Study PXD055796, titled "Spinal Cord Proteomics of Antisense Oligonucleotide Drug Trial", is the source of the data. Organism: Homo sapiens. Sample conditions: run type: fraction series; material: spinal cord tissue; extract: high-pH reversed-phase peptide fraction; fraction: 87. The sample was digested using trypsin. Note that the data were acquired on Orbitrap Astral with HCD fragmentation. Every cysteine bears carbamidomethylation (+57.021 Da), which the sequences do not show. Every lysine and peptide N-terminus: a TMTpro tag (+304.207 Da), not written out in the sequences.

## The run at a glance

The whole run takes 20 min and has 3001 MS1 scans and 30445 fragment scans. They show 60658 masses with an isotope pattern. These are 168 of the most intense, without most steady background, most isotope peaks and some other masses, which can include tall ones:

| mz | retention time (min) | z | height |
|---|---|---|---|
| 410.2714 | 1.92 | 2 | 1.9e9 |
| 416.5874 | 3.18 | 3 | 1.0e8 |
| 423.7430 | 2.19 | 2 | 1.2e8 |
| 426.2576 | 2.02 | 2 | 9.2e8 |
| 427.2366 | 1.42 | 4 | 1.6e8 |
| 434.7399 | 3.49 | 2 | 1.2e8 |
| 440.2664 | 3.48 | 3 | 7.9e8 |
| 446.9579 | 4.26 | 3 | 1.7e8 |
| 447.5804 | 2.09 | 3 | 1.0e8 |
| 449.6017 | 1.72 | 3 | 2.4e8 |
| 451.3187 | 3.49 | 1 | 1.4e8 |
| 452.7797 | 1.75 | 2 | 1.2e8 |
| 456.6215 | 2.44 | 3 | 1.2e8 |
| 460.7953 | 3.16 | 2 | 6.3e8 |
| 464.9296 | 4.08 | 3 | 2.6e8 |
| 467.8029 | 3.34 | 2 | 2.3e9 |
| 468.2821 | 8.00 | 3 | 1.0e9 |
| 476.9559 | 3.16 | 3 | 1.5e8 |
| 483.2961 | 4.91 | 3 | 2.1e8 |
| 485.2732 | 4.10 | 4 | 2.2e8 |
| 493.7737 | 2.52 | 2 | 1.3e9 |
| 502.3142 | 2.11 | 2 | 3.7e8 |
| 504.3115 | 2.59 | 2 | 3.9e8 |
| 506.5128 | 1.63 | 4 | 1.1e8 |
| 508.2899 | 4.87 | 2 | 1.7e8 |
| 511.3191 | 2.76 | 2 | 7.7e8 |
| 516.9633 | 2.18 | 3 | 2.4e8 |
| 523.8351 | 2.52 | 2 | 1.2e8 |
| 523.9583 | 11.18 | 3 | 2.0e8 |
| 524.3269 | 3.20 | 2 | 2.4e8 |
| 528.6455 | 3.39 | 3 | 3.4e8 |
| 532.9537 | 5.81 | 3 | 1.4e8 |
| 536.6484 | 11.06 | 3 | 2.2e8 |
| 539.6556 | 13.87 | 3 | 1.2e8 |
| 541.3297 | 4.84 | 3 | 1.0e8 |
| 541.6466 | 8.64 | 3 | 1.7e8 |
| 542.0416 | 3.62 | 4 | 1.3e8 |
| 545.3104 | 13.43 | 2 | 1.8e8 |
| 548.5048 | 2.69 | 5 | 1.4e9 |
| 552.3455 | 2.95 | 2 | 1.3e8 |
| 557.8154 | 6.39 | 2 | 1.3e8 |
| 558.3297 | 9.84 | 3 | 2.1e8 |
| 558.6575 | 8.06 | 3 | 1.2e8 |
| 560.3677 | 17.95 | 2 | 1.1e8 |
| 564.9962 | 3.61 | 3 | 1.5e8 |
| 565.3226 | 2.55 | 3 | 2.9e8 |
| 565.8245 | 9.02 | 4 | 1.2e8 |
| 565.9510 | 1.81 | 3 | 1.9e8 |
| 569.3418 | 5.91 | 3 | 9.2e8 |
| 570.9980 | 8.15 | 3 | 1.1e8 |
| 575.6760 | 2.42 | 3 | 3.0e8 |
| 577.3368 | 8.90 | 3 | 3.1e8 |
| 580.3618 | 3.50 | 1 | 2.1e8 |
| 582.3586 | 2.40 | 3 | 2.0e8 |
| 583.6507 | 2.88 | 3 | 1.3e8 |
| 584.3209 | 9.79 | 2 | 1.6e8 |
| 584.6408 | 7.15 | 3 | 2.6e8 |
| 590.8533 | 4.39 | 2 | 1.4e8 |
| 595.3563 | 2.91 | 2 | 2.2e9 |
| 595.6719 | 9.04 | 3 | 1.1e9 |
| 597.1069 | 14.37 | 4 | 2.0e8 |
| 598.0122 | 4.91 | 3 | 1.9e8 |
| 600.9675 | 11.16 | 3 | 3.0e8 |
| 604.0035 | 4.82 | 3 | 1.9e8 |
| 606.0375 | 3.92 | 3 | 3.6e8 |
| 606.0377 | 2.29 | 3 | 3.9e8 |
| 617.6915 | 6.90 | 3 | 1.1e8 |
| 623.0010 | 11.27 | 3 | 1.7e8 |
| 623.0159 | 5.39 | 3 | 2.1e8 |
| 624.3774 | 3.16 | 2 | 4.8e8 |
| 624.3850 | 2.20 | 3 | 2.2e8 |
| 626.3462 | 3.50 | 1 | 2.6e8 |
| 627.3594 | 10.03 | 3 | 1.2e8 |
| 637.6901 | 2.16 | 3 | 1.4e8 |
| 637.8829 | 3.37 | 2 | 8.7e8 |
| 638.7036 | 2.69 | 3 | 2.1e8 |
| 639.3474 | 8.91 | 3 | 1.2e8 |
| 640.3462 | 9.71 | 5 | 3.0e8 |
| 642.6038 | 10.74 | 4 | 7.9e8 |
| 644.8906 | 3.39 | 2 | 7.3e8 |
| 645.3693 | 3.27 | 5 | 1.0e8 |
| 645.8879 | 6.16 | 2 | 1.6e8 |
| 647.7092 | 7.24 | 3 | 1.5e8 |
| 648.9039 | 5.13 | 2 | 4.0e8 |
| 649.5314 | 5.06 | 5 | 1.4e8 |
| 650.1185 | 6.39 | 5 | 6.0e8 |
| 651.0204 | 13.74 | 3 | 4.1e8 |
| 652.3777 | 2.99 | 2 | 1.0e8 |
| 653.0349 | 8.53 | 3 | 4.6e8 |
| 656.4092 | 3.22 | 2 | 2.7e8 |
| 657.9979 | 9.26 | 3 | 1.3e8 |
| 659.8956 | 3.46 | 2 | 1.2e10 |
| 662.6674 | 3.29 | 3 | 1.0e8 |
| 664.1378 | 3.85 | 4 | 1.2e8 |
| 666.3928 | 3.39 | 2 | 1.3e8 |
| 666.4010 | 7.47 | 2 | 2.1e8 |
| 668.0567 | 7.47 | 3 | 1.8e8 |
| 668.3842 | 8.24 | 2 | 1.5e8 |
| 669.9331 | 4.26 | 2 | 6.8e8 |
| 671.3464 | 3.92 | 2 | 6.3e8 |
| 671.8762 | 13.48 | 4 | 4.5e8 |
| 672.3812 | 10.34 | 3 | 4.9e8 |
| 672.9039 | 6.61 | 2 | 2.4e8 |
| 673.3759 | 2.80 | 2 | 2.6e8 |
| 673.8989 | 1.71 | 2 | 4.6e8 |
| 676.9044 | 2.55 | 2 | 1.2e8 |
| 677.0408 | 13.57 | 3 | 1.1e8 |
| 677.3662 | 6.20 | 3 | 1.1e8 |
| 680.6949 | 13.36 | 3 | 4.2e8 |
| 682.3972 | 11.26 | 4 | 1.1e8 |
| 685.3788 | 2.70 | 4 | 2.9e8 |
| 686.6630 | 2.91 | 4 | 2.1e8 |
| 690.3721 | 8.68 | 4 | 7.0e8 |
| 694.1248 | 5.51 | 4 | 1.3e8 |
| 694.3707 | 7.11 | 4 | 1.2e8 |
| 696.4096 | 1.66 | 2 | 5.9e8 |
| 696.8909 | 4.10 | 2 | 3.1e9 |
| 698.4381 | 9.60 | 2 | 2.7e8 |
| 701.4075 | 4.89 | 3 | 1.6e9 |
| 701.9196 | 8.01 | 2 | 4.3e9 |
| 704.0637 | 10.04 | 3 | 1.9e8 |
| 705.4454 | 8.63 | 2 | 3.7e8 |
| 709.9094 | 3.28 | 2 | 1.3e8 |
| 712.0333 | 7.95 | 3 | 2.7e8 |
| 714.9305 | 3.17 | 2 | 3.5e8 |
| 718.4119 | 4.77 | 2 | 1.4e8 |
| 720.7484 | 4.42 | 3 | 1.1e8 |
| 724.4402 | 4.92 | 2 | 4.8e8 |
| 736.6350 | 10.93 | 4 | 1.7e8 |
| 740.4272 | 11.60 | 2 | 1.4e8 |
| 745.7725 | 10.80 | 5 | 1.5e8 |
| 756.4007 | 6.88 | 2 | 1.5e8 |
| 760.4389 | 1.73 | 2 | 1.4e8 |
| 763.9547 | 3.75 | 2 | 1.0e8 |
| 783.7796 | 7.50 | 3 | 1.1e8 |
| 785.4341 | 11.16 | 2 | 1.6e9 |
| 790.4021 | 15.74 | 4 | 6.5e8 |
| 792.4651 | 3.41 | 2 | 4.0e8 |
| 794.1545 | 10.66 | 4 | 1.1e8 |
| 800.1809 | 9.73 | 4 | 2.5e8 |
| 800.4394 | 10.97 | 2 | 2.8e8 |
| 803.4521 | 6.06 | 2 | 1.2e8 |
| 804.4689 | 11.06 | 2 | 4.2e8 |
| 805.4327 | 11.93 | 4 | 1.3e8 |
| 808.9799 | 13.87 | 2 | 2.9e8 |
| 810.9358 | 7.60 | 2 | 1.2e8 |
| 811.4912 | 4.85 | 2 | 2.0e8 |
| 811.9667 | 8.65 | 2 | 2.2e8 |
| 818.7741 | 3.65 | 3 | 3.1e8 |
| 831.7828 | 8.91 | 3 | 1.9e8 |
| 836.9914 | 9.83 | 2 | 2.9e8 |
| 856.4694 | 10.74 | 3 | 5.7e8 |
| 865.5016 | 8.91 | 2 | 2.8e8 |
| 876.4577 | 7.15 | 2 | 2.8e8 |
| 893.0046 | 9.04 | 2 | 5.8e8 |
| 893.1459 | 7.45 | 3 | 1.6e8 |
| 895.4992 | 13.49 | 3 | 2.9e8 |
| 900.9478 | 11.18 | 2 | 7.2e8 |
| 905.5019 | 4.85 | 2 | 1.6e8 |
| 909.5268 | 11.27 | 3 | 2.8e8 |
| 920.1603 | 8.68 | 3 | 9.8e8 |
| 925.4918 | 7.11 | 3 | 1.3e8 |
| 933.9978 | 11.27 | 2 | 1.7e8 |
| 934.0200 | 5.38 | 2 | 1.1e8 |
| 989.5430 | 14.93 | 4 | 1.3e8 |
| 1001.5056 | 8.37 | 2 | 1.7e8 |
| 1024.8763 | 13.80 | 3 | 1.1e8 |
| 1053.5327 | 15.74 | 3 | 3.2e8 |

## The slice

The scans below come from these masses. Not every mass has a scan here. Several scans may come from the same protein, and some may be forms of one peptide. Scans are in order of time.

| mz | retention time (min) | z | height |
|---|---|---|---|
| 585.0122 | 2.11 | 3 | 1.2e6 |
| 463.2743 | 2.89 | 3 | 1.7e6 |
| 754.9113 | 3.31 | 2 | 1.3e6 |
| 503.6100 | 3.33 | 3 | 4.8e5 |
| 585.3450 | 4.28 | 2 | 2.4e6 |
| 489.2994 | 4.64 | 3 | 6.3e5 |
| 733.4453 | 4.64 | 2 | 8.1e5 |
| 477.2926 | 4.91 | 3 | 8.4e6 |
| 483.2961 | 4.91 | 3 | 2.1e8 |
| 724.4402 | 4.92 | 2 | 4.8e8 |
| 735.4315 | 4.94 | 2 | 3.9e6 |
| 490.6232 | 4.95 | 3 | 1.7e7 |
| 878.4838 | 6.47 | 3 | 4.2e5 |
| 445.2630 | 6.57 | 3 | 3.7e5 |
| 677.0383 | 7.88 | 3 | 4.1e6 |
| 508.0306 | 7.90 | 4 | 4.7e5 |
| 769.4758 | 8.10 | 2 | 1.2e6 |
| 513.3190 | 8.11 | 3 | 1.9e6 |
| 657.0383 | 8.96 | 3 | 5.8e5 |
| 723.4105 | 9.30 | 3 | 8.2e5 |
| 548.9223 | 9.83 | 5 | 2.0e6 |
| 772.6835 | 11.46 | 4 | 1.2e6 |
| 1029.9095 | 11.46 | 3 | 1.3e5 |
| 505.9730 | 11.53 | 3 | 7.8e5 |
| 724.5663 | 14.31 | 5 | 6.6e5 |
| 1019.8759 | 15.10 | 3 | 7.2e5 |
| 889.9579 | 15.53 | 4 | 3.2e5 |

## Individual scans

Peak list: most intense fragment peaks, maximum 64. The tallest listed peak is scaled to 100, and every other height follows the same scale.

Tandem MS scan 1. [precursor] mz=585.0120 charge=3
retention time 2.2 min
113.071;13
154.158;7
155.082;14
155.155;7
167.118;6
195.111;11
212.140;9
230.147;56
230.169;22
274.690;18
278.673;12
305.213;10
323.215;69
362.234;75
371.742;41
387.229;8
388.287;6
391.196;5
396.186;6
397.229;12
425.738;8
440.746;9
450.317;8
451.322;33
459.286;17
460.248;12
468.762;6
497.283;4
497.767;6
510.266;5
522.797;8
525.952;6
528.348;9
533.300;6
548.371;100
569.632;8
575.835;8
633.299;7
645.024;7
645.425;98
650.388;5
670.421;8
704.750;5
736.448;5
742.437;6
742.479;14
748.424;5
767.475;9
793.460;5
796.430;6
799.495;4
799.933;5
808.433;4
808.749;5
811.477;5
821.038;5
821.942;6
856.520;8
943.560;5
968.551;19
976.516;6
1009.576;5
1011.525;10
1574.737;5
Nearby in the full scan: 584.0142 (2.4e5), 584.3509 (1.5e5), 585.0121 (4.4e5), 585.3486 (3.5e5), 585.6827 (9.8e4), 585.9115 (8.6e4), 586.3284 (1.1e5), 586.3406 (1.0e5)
Rank 1: GPPPR(cit)SGGPPPK - fairly high, 90%
Source protein: RNA-binding motif protein, X chromosome (RBMX, P38159)
Fragment matches: 155.082: int(GP); 167.118: int(PP-CO); 195.111: int(PP); 274.690: y(2)(2+); 305.213: tag ion; 323.215: y(3)(2+); 362.234: b(1); 371.742: y(4)(2+); 397.229: b(5)-NH3(2+); 440.746: b(6)-NH3(2+); 451.322: y(1); 459.286: b(2); 468.762: b(7)-H2O(2+); 497.283: b(8)-H2O(2+); 497.767: b(8)-NH3(2+); 528.348: a(3); 548.371: y(2); 645.425: y(3); 742.479: y(4); 793.460: b(5)-NH3; 799.495: y(5); 856.520: y(6); 943.560: y(7)

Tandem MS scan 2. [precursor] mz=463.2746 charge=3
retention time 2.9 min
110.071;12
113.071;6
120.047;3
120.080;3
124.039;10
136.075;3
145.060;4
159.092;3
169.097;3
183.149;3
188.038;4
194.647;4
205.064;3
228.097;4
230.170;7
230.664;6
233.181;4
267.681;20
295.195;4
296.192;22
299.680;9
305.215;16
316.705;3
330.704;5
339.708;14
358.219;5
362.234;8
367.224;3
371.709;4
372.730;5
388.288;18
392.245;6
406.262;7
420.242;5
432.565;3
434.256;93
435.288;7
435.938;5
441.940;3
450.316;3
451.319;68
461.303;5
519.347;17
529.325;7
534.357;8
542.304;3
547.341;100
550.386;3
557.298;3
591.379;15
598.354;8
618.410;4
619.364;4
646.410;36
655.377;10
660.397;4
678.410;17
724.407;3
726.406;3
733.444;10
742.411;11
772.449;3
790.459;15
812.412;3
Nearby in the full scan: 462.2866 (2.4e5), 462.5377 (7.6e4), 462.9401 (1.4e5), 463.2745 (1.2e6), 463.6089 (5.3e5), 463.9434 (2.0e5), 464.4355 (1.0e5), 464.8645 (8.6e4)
Rank 1: EIVSGM(ox)K - high, 99%
Source protein: Rho GDP-dissociation inhibitor 1 (ARHGDIA, P52565)
Fragment matches: 145.060: int(SG); 205.064: int(GM(ox)); 267.681: y(2)-CH4SO(2+); 299.680: y(2)(2+); 305.215: tag ion; 339.708: y(4)-CH4SO(2+); 371.709: y(4)(2+); 406.262: a(1); 434.256: b(1); 441.940: precursor-CH4SO(3+); 451.319: y(1); 519.347: a(2); 529.325: b(2)-H2O; 534.357: y(2)-CH4SO; 547.341: b(2); 591.379: y(3)-CH4SO; 598.354: y(2); 618.410: a(3); 646.410: b(3); 655.377: y(3); 678.410: y(4)-CH4SO; 724.407: y(4)-H2O; 733.444: b(4); 742.411: y(4); 772.449: b(5)-H2O; 790.459: b(5)

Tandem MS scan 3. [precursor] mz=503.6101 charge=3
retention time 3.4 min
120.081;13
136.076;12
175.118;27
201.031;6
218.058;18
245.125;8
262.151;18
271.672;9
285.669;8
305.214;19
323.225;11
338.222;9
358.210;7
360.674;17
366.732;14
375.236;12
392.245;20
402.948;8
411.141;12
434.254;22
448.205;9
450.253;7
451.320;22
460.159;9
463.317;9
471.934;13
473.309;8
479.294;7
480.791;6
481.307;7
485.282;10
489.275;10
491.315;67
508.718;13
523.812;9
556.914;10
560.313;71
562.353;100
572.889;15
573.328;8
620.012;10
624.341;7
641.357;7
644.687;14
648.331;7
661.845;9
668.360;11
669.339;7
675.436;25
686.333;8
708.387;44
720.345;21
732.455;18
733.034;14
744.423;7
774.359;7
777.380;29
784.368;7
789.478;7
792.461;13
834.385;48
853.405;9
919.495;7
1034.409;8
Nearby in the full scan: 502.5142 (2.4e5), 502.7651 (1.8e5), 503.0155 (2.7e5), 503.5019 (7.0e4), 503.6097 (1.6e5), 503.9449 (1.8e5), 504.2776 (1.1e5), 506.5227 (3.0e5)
Rank 1: SVALGGCGQLSR - high, 99%
Source protein: F-box/LRR-repeat protein 15 (FBXL15, Q9H469)
Fragment matches: 175.118: y(1); 218.058: int(GC); 245.125: y(2)-NH3; 262.151: y(2); 305.214: tag ion; 358.210: y(3)-NH3; 360.674: y(6)(2+); 375.236: y(3); 392.245: b(1); 463.317: a(2); 473.309: b(2)-H2O; 485.282: y(4)-H2O; 491.315: b(2); 560.313: y(5); 562.353: b(3); 675.436: b(4); 720.345: y(6); 732.455: b(5); 789.478: b(6); 834.385: y(8)

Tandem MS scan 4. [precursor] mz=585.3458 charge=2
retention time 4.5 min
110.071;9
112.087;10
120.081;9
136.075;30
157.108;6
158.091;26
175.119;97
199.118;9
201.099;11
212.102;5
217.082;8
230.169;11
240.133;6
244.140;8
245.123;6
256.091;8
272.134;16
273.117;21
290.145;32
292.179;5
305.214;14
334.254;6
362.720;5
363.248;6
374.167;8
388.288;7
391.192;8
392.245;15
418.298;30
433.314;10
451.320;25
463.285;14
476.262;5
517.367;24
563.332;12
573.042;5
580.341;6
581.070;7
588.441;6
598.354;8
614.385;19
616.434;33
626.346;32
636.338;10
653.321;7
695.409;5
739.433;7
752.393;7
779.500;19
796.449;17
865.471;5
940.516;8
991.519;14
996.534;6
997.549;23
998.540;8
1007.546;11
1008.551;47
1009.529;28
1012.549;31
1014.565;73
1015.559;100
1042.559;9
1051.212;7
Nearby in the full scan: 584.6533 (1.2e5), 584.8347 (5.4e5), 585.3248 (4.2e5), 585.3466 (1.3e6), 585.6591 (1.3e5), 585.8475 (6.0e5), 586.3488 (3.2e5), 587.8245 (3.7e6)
Rank 1: IVVYTDR - high, 99%
Source protein: Myelin protein P0 (MPZ, P25189)
Fragment matches: 112.087: imm. R-NH3; 136.075: imm. Y; 157.108: y(1)-H2O; 158.091: y(1)-NH3; 175.119: y(1); 272.134: y(2)-H2O; 273.117: y(2)-NH3; 290.145: y(2); 305.214: tag ion; 374.167: y(3)-NH3; 391.192: y(3); 418.298: b(1); 517.367: b(2); 588.441: a(3); 616.434: b(3); 653.321: y(5); 752.393: y(6); 779.500: b(4)

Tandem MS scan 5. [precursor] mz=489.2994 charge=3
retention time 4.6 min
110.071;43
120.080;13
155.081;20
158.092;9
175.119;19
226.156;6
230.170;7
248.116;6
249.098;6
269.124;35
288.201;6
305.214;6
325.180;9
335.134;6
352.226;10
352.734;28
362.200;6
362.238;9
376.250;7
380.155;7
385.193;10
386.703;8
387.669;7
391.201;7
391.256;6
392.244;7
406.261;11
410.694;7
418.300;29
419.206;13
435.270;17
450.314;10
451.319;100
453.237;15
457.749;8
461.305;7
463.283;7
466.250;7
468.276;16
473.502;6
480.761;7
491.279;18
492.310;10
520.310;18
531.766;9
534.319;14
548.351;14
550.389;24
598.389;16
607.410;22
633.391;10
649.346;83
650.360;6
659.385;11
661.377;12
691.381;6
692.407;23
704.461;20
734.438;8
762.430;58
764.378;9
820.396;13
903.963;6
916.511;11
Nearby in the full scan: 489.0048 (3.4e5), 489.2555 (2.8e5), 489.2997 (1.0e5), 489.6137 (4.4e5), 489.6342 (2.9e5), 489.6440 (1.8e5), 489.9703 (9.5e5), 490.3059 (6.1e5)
Rank 1: TQDLPGVK - high, 99%
Source protein: Small ribosomal subunit protein uS12m (MRPS12, O15235)
Fragment matches: 305.214: tag ion; 352.734: y(4)(2+); 406.261: b(1); 451.319: y(1); 534.319: b(2); 550.389: y(2); 607.410: y(3); 649.346: b(3); 704.461: y(4); 734.438: a(4); 762.430: b(4); 916.511: b(6)

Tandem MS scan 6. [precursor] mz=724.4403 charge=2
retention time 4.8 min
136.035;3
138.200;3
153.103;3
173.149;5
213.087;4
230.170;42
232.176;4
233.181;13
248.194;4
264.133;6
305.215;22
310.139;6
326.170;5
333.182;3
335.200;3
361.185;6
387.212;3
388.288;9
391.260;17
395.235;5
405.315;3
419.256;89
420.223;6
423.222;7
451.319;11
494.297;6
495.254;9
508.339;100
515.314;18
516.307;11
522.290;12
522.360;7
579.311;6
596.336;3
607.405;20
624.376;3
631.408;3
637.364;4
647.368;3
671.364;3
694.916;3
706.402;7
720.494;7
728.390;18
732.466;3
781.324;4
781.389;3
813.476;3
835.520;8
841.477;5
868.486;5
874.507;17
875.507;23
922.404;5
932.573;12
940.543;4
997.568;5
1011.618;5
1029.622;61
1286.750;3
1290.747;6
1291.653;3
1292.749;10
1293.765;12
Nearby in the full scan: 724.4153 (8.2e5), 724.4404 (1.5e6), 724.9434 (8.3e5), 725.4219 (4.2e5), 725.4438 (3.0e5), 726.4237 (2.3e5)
Rank 1: NPPDIVGK - high, 99%
Source protein: Myelin protein P0 (MPZ, P25189)
Fragment matches: 213.087: int(PD); 305.215: tag ion; 310.139: int(PPD); 326.170: int(PDI); 391.260: a(1); 419.256: b(1); 423.222: int(PPDI); 451.319: y(1); 508.339: y(2); 515.314: y(7)(2+); 516.307: b(2); 522.290: int(PPDIV); 579.311: int(PPDIVG); 596.336: b(3)-NH3; 607.405: y(3); 720.494: y(4); 728.390: b(4); 813.476: a(5); 835.520: y(5); 841.477: b(5); 932.573: y(6); 940.543: b(6); 997.568: b(7); 1011.618: y(7)-H2O; 1029.622: y(7)

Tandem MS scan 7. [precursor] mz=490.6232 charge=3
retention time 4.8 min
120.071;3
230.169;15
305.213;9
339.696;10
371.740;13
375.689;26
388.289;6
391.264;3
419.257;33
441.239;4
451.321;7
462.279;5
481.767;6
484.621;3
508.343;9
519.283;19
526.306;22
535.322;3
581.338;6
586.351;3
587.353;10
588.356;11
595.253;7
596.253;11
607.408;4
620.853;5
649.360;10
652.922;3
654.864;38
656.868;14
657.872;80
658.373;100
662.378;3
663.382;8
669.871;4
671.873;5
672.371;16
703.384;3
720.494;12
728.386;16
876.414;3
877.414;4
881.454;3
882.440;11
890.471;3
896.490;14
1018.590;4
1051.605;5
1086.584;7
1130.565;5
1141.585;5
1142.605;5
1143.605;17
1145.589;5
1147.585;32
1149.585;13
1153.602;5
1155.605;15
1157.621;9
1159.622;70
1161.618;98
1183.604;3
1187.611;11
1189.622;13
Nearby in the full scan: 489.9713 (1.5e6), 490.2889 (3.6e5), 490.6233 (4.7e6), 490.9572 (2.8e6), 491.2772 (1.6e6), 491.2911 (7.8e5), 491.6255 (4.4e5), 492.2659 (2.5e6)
Rank 1: NPPDIVGK and a sodium ion in place of a proton (+21.982 Da), position not fixed by the fragments - low, 40%
Source protein: Myelin protein P0 (MPZ, P25189), if the peptide is right
Fragment matches: 305.213: tag ion; 391.264: a(1); 419.257: b(1); 451.321: y(1); 484.621: precursor-H2O(3+); 508.343: y(2); 526.306: y(7)(2+); 607.408: y(3); 720.494: y(4); 1051.605: y(7)

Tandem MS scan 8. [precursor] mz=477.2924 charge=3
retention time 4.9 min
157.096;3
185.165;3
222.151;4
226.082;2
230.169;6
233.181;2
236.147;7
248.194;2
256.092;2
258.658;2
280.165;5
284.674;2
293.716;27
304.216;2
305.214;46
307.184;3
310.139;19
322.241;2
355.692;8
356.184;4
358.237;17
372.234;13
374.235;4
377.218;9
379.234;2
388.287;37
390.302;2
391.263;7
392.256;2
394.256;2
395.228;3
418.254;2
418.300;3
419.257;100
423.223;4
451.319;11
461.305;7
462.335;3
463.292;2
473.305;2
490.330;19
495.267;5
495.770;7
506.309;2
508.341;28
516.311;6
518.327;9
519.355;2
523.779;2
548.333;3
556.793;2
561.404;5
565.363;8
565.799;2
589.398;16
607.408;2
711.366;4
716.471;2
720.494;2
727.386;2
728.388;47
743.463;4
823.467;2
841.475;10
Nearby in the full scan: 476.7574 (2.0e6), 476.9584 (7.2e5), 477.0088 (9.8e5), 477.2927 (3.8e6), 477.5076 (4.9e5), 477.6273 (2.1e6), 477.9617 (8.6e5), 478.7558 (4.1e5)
Rank 1: no confident match

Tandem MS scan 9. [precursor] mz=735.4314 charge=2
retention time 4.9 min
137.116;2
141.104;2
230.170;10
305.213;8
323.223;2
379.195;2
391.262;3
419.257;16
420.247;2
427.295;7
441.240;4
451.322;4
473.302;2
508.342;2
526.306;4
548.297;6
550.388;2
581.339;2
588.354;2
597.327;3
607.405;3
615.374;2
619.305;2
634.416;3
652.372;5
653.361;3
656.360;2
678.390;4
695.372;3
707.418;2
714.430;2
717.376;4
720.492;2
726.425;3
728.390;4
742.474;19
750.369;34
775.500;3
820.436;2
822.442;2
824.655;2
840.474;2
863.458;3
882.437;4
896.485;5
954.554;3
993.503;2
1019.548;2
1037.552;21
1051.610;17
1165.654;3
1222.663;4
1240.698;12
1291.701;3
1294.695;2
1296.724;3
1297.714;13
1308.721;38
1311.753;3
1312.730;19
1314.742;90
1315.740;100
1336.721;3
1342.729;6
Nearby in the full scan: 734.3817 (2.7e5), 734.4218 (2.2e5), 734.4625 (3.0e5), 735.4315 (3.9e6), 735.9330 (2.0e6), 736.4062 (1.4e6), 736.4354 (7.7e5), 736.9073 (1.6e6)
Compared with scan 6, this peptide measures about 21.98 Da heavier. Shared peaks include scan 6's b(1), y(1), y(2), y(3) and y(4). Shifted by that mass: that scan's b(4) to 750.369, b(5) to 863.458, b(7) to 1019.548, y(6) to 954.554, y(7) to 1051.610.
Rank 1: NPPDIVGK plus a sodium ion in place of a proton (+21.982 Da), site not determined - fairly high, 90%
Source protein: Myelin protein P0 (MPZ, P25189)
Fragment matches: 305.213: tag ion; 391.262: a(1); 419.257: b(1); 420.247: y(5)-H2O(2+); 451.322: y(1); 508.342: y(2); 526.306: y(7)(2+); 607.405: y(3); 720.492: y(4); 726.425: precursor-H2O(2+); 750.369: b(4); 840.474: y(5)-NH3; 863.458: b(5); 954.554: y(6); 1019.548: b(7); 1051.610: y(7)

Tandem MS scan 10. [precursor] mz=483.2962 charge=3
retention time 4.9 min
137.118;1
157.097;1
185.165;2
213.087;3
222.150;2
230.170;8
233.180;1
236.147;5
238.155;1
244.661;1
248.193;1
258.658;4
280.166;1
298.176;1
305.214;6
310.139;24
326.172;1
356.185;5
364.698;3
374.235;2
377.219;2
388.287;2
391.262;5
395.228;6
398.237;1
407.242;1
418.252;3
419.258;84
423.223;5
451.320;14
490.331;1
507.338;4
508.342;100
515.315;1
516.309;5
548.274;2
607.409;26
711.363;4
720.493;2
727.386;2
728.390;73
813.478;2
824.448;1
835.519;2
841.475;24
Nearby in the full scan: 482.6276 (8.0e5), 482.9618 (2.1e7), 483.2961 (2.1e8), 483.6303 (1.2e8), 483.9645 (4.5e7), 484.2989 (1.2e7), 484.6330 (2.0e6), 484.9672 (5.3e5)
The same neutral mass as scan 6, in a different charge state and at about the same time. Shared peaks include that scan's b(4), b(5), y(1), y(2), y(3), y(4), y(5) and y(7)(2+).
Rank 1: NPPDIVGK - high, 99%
Source protein: Myelin protein P0 (MPZ, P25189)
Fragment matches: 157.097: int(VG); 213.087: int(PD); 305.214: tag ion; 310.139: int(PPD); 326.172: int(PDI); 391.262: a(1); 419.258: b(1); 423.223: int(PPDI); 451.320: y(1); 490.331: y(2)-H2O; 508.342: y(2); 515.315: y(7)(2+); 516.309: b(2); 607.409: y(3); 711.363: b(4)-NH3; 720.493: y(4); 728.390: b(4); 813.478: a(5); 824.448: b(5)-NH3; 835.519: y(5); 841.475: b(5)

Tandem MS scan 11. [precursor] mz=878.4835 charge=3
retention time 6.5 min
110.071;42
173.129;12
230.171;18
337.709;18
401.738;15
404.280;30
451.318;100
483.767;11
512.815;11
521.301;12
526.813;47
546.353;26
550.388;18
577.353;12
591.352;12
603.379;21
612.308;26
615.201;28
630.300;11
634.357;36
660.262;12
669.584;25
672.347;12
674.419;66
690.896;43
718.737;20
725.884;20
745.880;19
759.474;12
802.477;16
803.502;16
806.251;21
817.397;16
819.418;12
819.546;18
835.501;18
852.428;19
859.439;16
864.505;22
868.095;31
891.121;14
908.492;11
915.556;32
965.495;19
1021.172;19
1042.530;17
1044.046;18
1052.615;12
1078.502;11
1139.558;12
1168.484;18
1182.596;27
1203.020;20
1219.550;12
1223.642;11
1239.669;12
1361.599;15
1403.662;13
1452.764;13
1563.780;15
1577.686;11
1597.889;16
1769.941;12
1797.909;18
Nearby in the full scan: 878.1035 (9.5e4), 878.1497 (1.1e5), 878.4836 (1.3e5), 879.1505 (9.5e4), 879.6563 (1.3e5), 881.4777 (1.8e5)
Rank 1: VAAGAQIHQSLLCDNAEVK with an M+1 precursor - high, 99%
Source protein: Translation initiation factor eIF2B subunit epsilon (EIF2B5, Q13144)
Fragment matches: 110.071: imm. H; 404.280: b(1); 451.318: y(1); 526.813: b(8)(2+); 546.353: b(3); 550.388: y(2); 603.379: b(4); 634.357: b(10)(2+); 674.419: b(5); 690.896: b(11)(2+); 802.477: b(6); 859.439: y(12)(2+); 864.505: y(5); 915.556: b(7); 1044.046: y(16)(2+); 1052.615: b(8); 1139.558: y(7); 1452.764: y(10); 1563.780: y(11)-NH3

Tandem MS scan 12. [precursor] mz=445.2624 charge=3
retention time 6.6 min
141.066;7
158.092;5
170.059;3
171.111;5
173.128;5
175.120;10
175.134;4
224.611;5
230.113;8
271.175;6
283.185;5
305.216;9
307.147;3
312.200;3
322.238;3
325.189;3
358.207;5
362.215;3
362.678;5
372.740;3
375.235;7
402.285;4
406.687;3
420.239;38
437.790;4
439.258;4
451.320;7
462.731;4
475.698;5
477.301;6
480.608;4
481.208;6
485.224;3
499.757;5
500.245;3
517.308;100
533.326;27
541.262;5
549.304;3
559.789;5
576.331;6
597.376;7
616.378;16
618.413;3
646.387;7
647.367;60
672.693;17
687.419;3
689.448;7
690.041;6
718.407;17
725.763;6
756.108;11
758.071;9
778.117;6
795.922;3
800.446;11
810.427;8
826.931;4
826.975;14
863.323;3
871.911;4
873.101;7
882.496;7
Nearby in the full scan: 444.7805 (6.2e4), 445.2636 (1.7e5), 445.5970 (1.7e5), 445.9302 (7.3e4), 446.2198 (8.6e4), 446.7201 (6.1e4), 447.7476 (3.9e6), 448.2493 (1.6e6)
Rank 1: DINAVAASLR - high, 99%
Source protein: eIF5-mimic protein 2 (BZW1, Q7L1Q6)
Fragment matches: 158.092: y(1)-NH3; 171.111: int(AV); 175.120: y(1); 230.113: int(AAS); 271.175: y(2)-NH3; 305.216: tag ion; 358.207: y(3)-NH3; 375.235: y(3); 420.239: b(1); 439.258: precursor-H2O(3+); 517.308: y(5); 533.326: b(2); 616.378: y(6); 647.367: b(3); 687.419: y(7); 718.407: b(4); 800.446: b(5)-NH3

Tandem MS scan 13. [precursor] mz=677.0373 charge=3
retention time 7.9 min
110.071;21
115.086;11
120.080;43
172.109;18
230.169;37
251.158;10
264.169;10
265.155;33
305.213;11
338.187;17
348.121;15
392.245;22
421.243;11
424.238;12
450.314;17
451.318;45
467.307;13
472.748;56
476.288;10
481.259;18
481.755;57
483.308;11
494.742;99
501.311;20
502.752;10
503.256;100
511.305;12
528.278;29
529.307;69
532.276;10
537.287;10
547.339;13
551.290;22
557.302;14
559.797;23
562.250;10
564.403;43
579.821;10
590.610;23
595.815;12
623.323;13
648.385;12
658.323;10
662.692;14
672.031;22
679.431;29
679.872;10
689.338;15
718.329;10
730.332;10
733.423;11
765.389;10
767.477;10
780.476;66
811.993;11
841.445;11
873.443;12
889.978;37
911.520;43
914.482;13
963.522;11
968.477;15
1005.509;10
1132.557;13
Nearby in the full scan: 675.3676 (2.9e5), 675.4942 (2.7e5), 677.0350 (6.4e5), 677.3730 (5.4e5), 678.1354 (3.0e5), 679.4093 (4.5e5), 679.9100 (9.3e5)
Rank 1: SHFGRDLMTDLK with an M+1 precursor - fairly high, 90%
Source protein: Annexin A6 (ANXA6, P08133)
Fragment matches: 110.071: imm. H; 120.080: imm. F; 265.155: b(2)(2+); 305.213: tag ion; 348.121: int(MTD); 392.245: b(1); 451.318: y(1); 501.311: a(2); 529.307: b(2); 564.403: y(2); 679.431: y(3); 780.476: y(4); 911.520: y(5)

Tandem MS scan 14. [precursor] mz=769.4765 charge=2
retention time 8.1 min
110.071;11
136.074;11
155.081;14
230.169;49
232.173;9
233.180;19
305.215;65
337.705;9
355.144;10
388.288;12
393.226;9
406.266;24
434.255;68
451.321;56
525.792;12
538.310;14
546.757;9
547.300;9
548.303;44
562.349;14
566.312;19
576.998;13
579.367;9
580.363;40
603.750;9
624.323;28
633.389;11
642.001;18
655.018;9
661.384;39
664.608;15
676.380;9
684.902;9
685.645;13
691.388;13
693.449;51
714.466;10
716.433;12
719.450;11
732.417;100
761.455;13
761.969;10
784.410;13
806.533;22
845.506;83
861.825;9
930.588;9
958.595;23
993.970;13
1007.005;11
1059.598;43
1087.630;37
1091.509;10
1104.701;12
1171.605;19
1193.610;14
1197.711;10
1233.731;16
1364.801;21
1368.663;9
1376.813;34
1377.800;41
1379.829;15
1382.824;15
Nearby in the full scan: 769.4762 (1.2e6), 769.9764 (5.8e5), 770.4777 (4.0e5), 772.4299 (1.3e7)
Rank 1: ENLAILEK - medium, 80%; else ENLALLEK - very low, 15%
These differ only by I and L, which have the same mass.
Source protein: Ubiquitin-conjugating enzyme E2 Q1 (UBE2Q1, Q7Z7E8) (or a close relative)
Fragment matches, assuming the first: 305.215: tag ion; 406.266: a(1); 434.255: b(1); 451.321: y(1); 548.303: b(2); 562.349: y(2)-H2O; 580.363: y(2); 633.389: a(3); 661.384: b(3); 693.449: y(3); 732.417: b(4); 806.533: y(4); 845.506: b(5); 958.595: b(6); 1087.630: b(7); 1104.701: y(7)

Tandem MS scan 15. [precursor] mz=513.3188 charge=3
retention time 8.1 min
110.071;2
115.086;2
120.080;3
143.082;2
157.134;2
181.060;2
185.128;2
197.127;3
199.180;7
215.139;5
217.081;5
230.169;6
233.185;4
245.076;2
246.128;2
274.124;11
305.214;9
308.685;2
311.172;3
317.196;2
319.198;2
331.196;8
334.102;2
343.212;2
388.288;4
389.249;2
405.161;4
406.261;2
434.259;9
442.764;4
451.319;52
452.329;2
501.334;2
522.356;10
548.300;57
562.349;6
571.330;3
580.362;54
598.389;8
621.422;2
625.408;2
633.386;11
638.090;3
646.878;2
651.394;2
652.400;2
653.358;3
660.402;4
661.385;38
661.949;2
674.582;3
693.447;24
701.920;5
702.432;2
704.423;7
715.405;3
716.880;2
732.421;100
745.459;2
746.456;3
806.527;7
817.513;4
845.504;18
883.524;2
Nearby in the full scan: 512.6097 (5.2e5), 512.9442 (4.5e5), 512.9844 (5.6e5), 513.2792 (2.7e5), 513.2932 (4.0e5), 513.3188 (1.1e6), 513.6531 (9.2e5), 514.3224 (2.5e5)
Rank 1: ENLAILEK - medium, 80%; else ENLALLEK - very low, 15%
These differ only by I and L, which have the same mass.
Source protein: Ubiquitin-conjugating enzyme E2 Q1 (UBE2Q1, Q7Z7E8) (or a close relative)
Fragment matches, assuming the first: 157.134: int(LA-CO); 185.128: int(LA); 305.214: tag ion; 406.261: a(1); 434.259: b(1); 451.319: y(1); 548.300: b(2); 562.349: y(2)-H2O; 580.362: y(2); 633.386: a(3); 661.385: b(3); 693.447: y(3); 704.423: a(4); 732.421: b(4); 806.527: y(4); 817.513: a(5); 845.504: b(5)

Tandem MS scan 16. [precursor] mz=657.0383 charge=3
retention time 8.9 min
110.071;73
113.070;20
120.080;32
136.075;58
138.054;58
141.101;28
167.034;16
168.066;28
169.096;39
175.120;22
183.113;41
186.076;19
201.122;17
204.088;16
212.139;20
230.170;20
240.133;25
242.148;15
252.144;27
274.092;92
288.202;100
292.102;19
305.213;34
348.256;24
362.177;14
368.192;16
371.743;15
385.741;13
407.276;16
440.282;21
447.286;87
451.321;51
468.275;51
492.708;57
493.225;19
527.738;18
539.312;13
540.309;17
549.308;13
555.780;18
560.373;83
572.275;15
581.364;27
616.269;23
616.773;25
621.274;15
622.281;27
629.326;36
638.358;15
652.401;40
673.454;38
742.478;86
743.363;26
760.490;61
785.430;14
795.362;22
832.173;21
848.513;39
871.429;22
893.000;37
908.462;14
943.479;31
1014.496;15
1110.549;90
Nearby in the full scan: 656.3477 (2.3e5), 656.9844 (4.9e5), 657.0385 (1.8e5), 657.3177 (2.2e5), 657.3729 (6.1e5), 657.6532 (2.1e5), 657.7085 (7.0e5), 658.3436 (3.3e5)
Rank 1: AAILSVPAAQNPEDLR - high, 99%
Source protein: GATOR1 complex protein NPRL3 (NPRL3, Q12980)
Fragment matches: 175.120: y(1); 240.133: int(PAA); 288.202: y(2); 305.213: tag ion; 348.256: a(1); 368.192: int(PAAQ); 447.286: b(2); 555.780: y(10)(2+); 560.373: b(3); 629.326: y(5); 673.454: b(4); 742.478: b(5)-H2O; 743.363: y(6); 760.490: b(5); 871.429: y(7); 1110.549: y(10)

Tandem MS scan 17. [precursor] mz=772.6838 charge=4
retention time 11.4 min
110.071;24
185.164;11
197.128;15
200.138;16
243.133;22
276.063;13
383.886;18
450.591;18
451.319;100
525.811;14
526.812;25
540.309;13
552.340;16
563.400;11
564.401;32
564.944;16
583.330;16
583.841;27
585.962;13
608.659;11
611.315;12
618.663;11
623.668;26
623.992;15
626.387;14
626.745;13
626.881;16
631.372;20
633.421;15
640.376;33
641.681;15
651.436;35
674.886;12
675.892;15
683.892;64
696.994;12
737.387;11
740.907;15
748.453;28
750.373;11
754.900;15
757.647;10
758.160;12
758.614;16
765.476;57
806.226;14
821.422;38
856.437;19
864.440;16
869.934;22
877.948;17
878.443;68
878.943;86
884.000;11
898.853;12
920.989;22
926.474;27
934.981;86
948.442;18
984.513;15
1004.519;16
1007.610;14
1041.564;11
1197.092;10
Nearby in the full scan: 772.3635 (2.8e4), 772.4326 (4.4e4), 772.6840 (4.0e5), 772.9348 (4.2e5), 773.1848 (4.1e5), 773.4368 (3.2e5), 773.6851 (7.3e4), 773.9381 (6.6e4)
Rank 1: GKEENISCDNLVLEINSLK - high, 99%
Source protein: Translation initiation factor eIF2B subunit epsilon (EIF2B5, Q13144)
Fragment matches: 243.133: int(LE); 276.063: int(CD); 451.319: y(1); 526.812: b(4)(2+); 552.340: y(7)-NH3(2+); 564.401: y(2); 583.841: b(5)(2+); 631.372: b(6)-H2O(2+); 633.421: y(3)-H2O; 640.376: b(6)(2+); 651.436: y(3); 674.886: b(7)-H2O(2+); 683.892: b(7)(2+); 748.453: y(4)-NH3; 754.900: b(8)-H2O(2+); 765.476: y(4); 821.422: b(9)(2+); 869.934: b(10)-NH3(2+); 878.443: b(10)(2+); 878.943: b(10)(2+) M+1; 926.474: b(11)-NH3(2+); 934.981: b(11)(2+); 984.513: b(12)(2+); 1007.610: y(6)

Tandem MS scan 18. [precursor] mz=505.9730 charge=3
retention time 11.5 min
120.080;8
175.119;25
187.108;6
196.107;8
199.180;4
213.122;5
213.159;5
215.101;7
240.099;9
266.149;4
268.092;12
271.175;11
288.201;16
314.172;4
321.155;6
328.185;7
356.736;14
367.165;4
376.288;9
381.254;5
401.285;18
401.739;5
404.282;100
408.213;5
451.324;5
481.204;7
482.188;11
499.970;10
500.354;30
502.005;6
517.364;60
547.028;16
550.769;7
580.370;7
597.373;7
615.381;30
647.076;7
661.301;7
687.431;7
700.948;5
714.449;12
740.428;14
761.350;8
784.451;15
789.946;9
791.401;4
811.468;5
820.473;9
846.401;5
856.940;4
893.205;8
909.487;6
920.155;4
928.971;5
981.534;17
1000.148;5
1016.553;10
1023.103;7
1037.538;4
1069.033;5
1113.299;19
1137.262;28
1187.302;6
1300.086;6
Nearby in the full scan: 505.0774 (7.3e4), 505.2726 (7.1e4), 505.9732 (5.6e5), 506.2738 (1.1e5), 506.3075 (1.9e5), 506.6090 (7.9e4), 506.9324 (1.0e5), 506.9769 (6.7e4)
Rank 1: VLSTD(-h2o)VDVILR - low, 60%; else VLST(-h2o)DVDVILR - very low, 15%; else VLS(-h2o)TDVDVILR - very low, 10%
These differ only in where the modification sits.
Source protein: Palmitoyl-protein thioesterase ABHD10, mitochondrial (ABHD10, Q9NUJ1)
Fragment matches, assuming the first: 175.119: y(1); 187.108: int(VD-CO); 213.159: int(VI); 215.101: int(VD); 271.175: y(2)-NH3; 288.201: y(2); 314.172: int(VDV); 328.185: int(DVI); 376.288: a(1); 401.285: y(3); 404.282: b(1); 499.970: precursor-H2O(3+); 500.354: y(4); 517.364: b(2); 597.373: y(5)-H2O; 615.381: y(5); 687.431: b(4)-H2O; 714.449: y(6); 784.451: b(5)-H2O; 811.468: y(7); 981.534: y(9)-H2O; 1016.553: b(7)

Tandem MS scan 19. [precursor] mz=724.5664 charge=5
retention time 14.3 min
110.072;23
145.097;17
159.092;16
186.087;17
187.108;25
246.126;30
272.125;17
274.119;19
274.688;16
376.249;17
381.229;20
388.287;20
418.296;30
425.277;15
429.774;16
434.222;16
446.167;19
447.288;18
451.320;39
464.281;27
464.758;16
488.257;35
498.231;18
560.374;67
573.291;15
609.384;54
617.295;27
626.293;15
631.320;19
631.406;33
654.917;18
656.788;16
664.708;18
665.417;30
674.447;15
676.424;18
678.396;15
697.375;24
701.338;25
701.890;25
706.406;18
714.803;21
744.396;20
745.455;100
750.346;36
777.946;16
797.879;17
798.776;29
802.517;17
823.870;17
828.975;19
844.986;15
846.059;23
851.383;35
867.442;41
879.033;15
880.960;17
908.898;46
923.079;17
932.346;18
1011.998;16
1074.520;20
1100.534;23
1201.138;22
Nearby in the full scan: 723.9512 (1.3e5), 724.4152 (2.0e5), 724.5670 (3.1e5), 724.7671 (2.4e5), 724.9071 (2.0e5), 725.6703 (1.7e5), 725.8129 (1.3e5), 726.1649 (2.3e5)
Rank 1: AALANLCIGDVITAIDGENTSNMTHLEAQNR with an M+2 precursor - fairly high, 90%
Source protein: PDZ and LIM domain protein 1 (PDLIM1, O00151)
Fragment matches: 110.072: imm. H; 272.125: int(GDV); 376.249: b(1); 434.222: y(7)(2+); 446.167: int(CIGD); 447.288: b(2); 488.257: y(4); 560.374: b(3); 617.295: y(5); 631.406: b(4); 701.338: y(12)(2+); 745.455: b(5); 851.383: y(15)(2+); 867.442: y(7); 908.898: y(16)(2+)

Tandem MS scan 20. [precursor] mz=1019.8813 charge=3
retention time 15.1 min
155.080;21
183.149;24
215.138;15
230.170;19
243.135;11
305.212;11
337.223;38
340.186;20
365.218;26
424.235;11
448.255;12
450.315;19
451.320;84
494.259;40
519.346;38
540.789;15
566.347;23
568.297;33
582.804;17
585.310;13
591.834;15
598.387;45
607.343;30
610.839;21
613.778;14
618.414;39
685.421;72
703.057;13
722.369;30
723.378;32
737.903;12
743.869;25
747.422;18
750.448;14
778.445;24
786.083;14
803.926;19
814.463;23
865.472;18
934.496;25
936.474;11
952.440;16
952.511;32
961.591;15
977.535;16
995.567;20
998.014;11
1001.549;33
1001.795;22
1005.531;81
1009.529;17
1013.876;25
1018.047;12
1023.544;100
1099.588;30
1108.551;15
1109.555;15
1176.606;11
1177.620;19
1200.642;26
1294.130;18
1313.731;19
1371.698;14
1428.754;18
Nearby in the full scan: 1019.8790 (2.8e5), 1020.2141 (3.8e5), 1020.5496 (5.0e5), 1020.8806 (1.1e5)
Rank 1: TLVCSSAPGPLELDLTGDLESFK - high, 99%
Source protein: Rho GDP-dissociation inhibitor 1 (ARHGDIA, P52565)
Fragment matches: 155.080: int(PG); 215.138: int(LT); 243.135: int(LE); 305.212: tag ion; 340.186: int(PLE); 365.218: int(PGPL); 451.320: y(1); 494.259: int(PGPLE); 519.346: b(2); 568.297: int(PLELD); 598.387: y(2); 607.343: int(PGPLEL); 618.414: b(3); 685.421: y(3); 750.448: a(4); 778.445: b(4); 814.463: y(4); 865.472: b(5); 934.496: b(6)-H2O; 952.511: b(6); 1005.531: b(7)-H2O; 1009.529: y(16)-NH3(2+); 1013.876: precursor-H2O(3+); 1018.047: y(16)(2+); 1023.544: b(7); 1099.588: y(7); 1177.620: b(9); 1200.642: y(8); 1313.731: y(9); 1428.754: y(10)

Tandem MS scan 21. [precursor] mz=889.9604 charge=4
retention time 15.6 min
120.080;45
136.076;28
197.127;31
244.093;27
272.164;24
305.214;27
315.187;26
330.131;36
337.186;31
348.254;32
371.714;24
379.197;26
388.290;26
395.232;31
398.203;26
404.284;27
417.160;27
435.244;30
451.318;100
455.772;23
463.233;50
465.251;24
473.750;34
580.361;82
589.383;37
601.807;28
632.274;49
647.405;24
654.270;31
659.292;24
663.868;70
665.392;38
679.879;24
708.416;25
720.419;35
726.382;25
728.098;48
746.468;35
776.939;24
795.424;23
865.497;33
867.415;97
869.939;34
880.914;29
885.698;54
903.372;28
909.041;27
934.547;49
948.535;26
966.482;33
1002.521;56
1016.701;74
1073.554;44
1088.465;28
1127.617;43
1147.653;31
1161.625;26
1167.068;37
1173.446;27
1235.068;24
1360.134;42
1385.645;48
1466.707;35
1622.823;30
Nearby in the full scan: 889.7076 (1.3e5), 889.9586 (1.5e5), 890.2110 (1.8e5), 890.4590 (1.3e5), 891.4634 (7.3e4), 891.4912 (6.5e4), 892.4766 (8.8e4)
Rank 1: AGLTVSDVDIFEINEAFASQAAYCVEK with an M+1 precursor - fairly high, 90%
Source protein: 3-ketoacyl-CoA thiolase, peroxisomal (ACAA1, P09110)
Fragment matches: 120.080: imm. F; 136.076: imm. Y; 305.214: tag ion; 330.131: int(DVD); 348.254: a(1); 417.160: int(SDVD); 451.318: y(1); 580.361: y(2); 647.405: b(4); 746.468: b(5); 880.914: y(13)-NH3(2+); 948.535: b(7); 1002.521: y(5); 1073.554: y(6)

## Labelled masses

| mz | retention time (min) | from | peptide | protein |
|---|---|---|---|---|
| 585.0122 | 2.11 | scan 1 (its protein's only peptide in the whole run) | GPPPR(cit)SGGPPPK | RBMX (rests on one peptide) |
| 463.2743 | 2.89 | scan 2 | EIVSGM(ox)K | ARHGDIA |
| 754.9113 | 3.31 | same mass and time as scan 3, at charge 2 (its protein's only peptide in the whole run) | SVALGGCGQLSR | FBXL15 (rests on one peptide) |
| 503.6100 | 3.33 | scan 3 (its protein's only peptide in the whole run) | SVALGGCGQLSR | FBXL15 (rests on one peptide) |
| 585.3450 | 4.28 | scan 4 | IVVYTDR | MPZ |
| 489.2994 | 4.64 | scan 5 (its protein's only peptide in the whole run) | TQDLPGVK | MRPS12 (rests on one peptide) |
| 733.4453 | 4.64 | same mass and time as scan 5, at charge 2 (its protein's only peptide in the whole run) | TQDLPGVK | MRPS12 (rests on one peptide) |
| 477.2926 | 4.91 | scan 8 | no label | - |
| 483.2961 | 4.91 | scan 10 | NPPDIVGK | MPZ |
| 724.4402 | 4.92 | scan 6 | NPPDIVGK | MPZ |
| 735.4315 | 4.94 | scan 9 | NPPDIVGK with a sodium ion in place of a proton (+21.982 Da) (unlocalised) | MPZ |
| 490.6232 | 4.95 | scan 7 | NPPDIVGK plus a sodium ion in place of a proton (+21.982 Da), site not determined (only a guess) | MPZ, if the peptide is right |
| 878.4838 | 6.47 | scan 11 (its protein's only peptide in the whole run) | VAAGAQIHQSLLCDNAEVK with an M+1 precursor | EIF2B5 (rests on one peptide) |
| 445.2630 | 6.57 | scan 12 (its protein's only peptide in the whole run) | DINAVAASLR | BZW1 (rests on one peptide) |
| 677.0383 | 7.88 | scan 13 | SHFGRDLMTDLK with an M+1 precursor | ANXA6 |
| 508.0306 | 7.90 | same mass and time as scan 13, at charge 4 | SHFGRDLMTDLK with an M+1 precursor | ANXA6 |
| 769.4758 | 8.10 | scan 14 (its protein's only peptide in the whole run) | ENLAILEK (I or L uncertain) | UBE2Q1 (or a close relative) (rests on one peptide) |
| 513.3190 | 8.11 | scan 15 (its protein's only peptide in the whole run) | ENLAILEK (I or L uncertain) | UBE2Q1 (or a close relative) (rests on one peptide) |
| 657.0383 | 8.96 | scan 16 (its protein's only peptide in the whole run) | AAILSVPAAQNPEDLR | NPRL3 (rests on one peptide) |
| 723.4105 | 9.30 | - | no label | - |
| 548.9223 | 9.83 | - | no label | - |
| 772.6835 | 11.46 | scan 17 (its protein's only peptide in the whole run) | GKEENISCDNLVLEINSLK | EIF2B5 (rests on one peptide) |
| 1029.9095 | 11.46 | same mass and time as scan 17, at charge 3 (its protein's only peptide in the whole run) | GKEENISCDNLVLEINSLK | EIF2B5 (rests on one peptide) |
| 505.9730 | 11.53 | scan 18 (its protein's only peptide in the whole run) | VLSTD(-h2o)VDVILR (site uncertain) | ABHD10 (rests on one peptide) |
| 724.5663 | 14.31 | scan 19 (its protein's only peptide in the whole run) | AALANLCIGDVITAIDGENTSNMTHLEAQNR with an M+2 precursor | PDLIM1 (rests on one peptide) |
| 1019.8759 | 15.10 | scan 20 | TLVCSSAPGPLELDLTGDLESFK | ARHGDIA |
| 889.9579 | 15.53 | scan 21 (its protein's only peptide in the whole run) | AGLTVSDVDIFEINEAFASQAAYCVEK with an M+1 precursor | ACAA1 (rests on one peptide) |

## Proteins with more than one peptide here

- Scans 2 and 20: 2 peptides of Rho GDP-dissociation inhibitor 1 (ARHGDIA, P52565). These scans cover residues 76-98 and 121-127 of its 204 residues.
- Scans 4, 6, 9 and 10: 2 peptides of Myelin protein P0 (MPZ, P25189). These scans cover residues 30-36 and 131-138 of its 248 residues. Scan 7 may belong here too.
- Scans 11 and 17: 2 peptides of Translation initiation factor eIF2B subunit epsilon (EIF2B5, Q13144). These scans cover residues 402-420 and 564-582 of its 721 residues.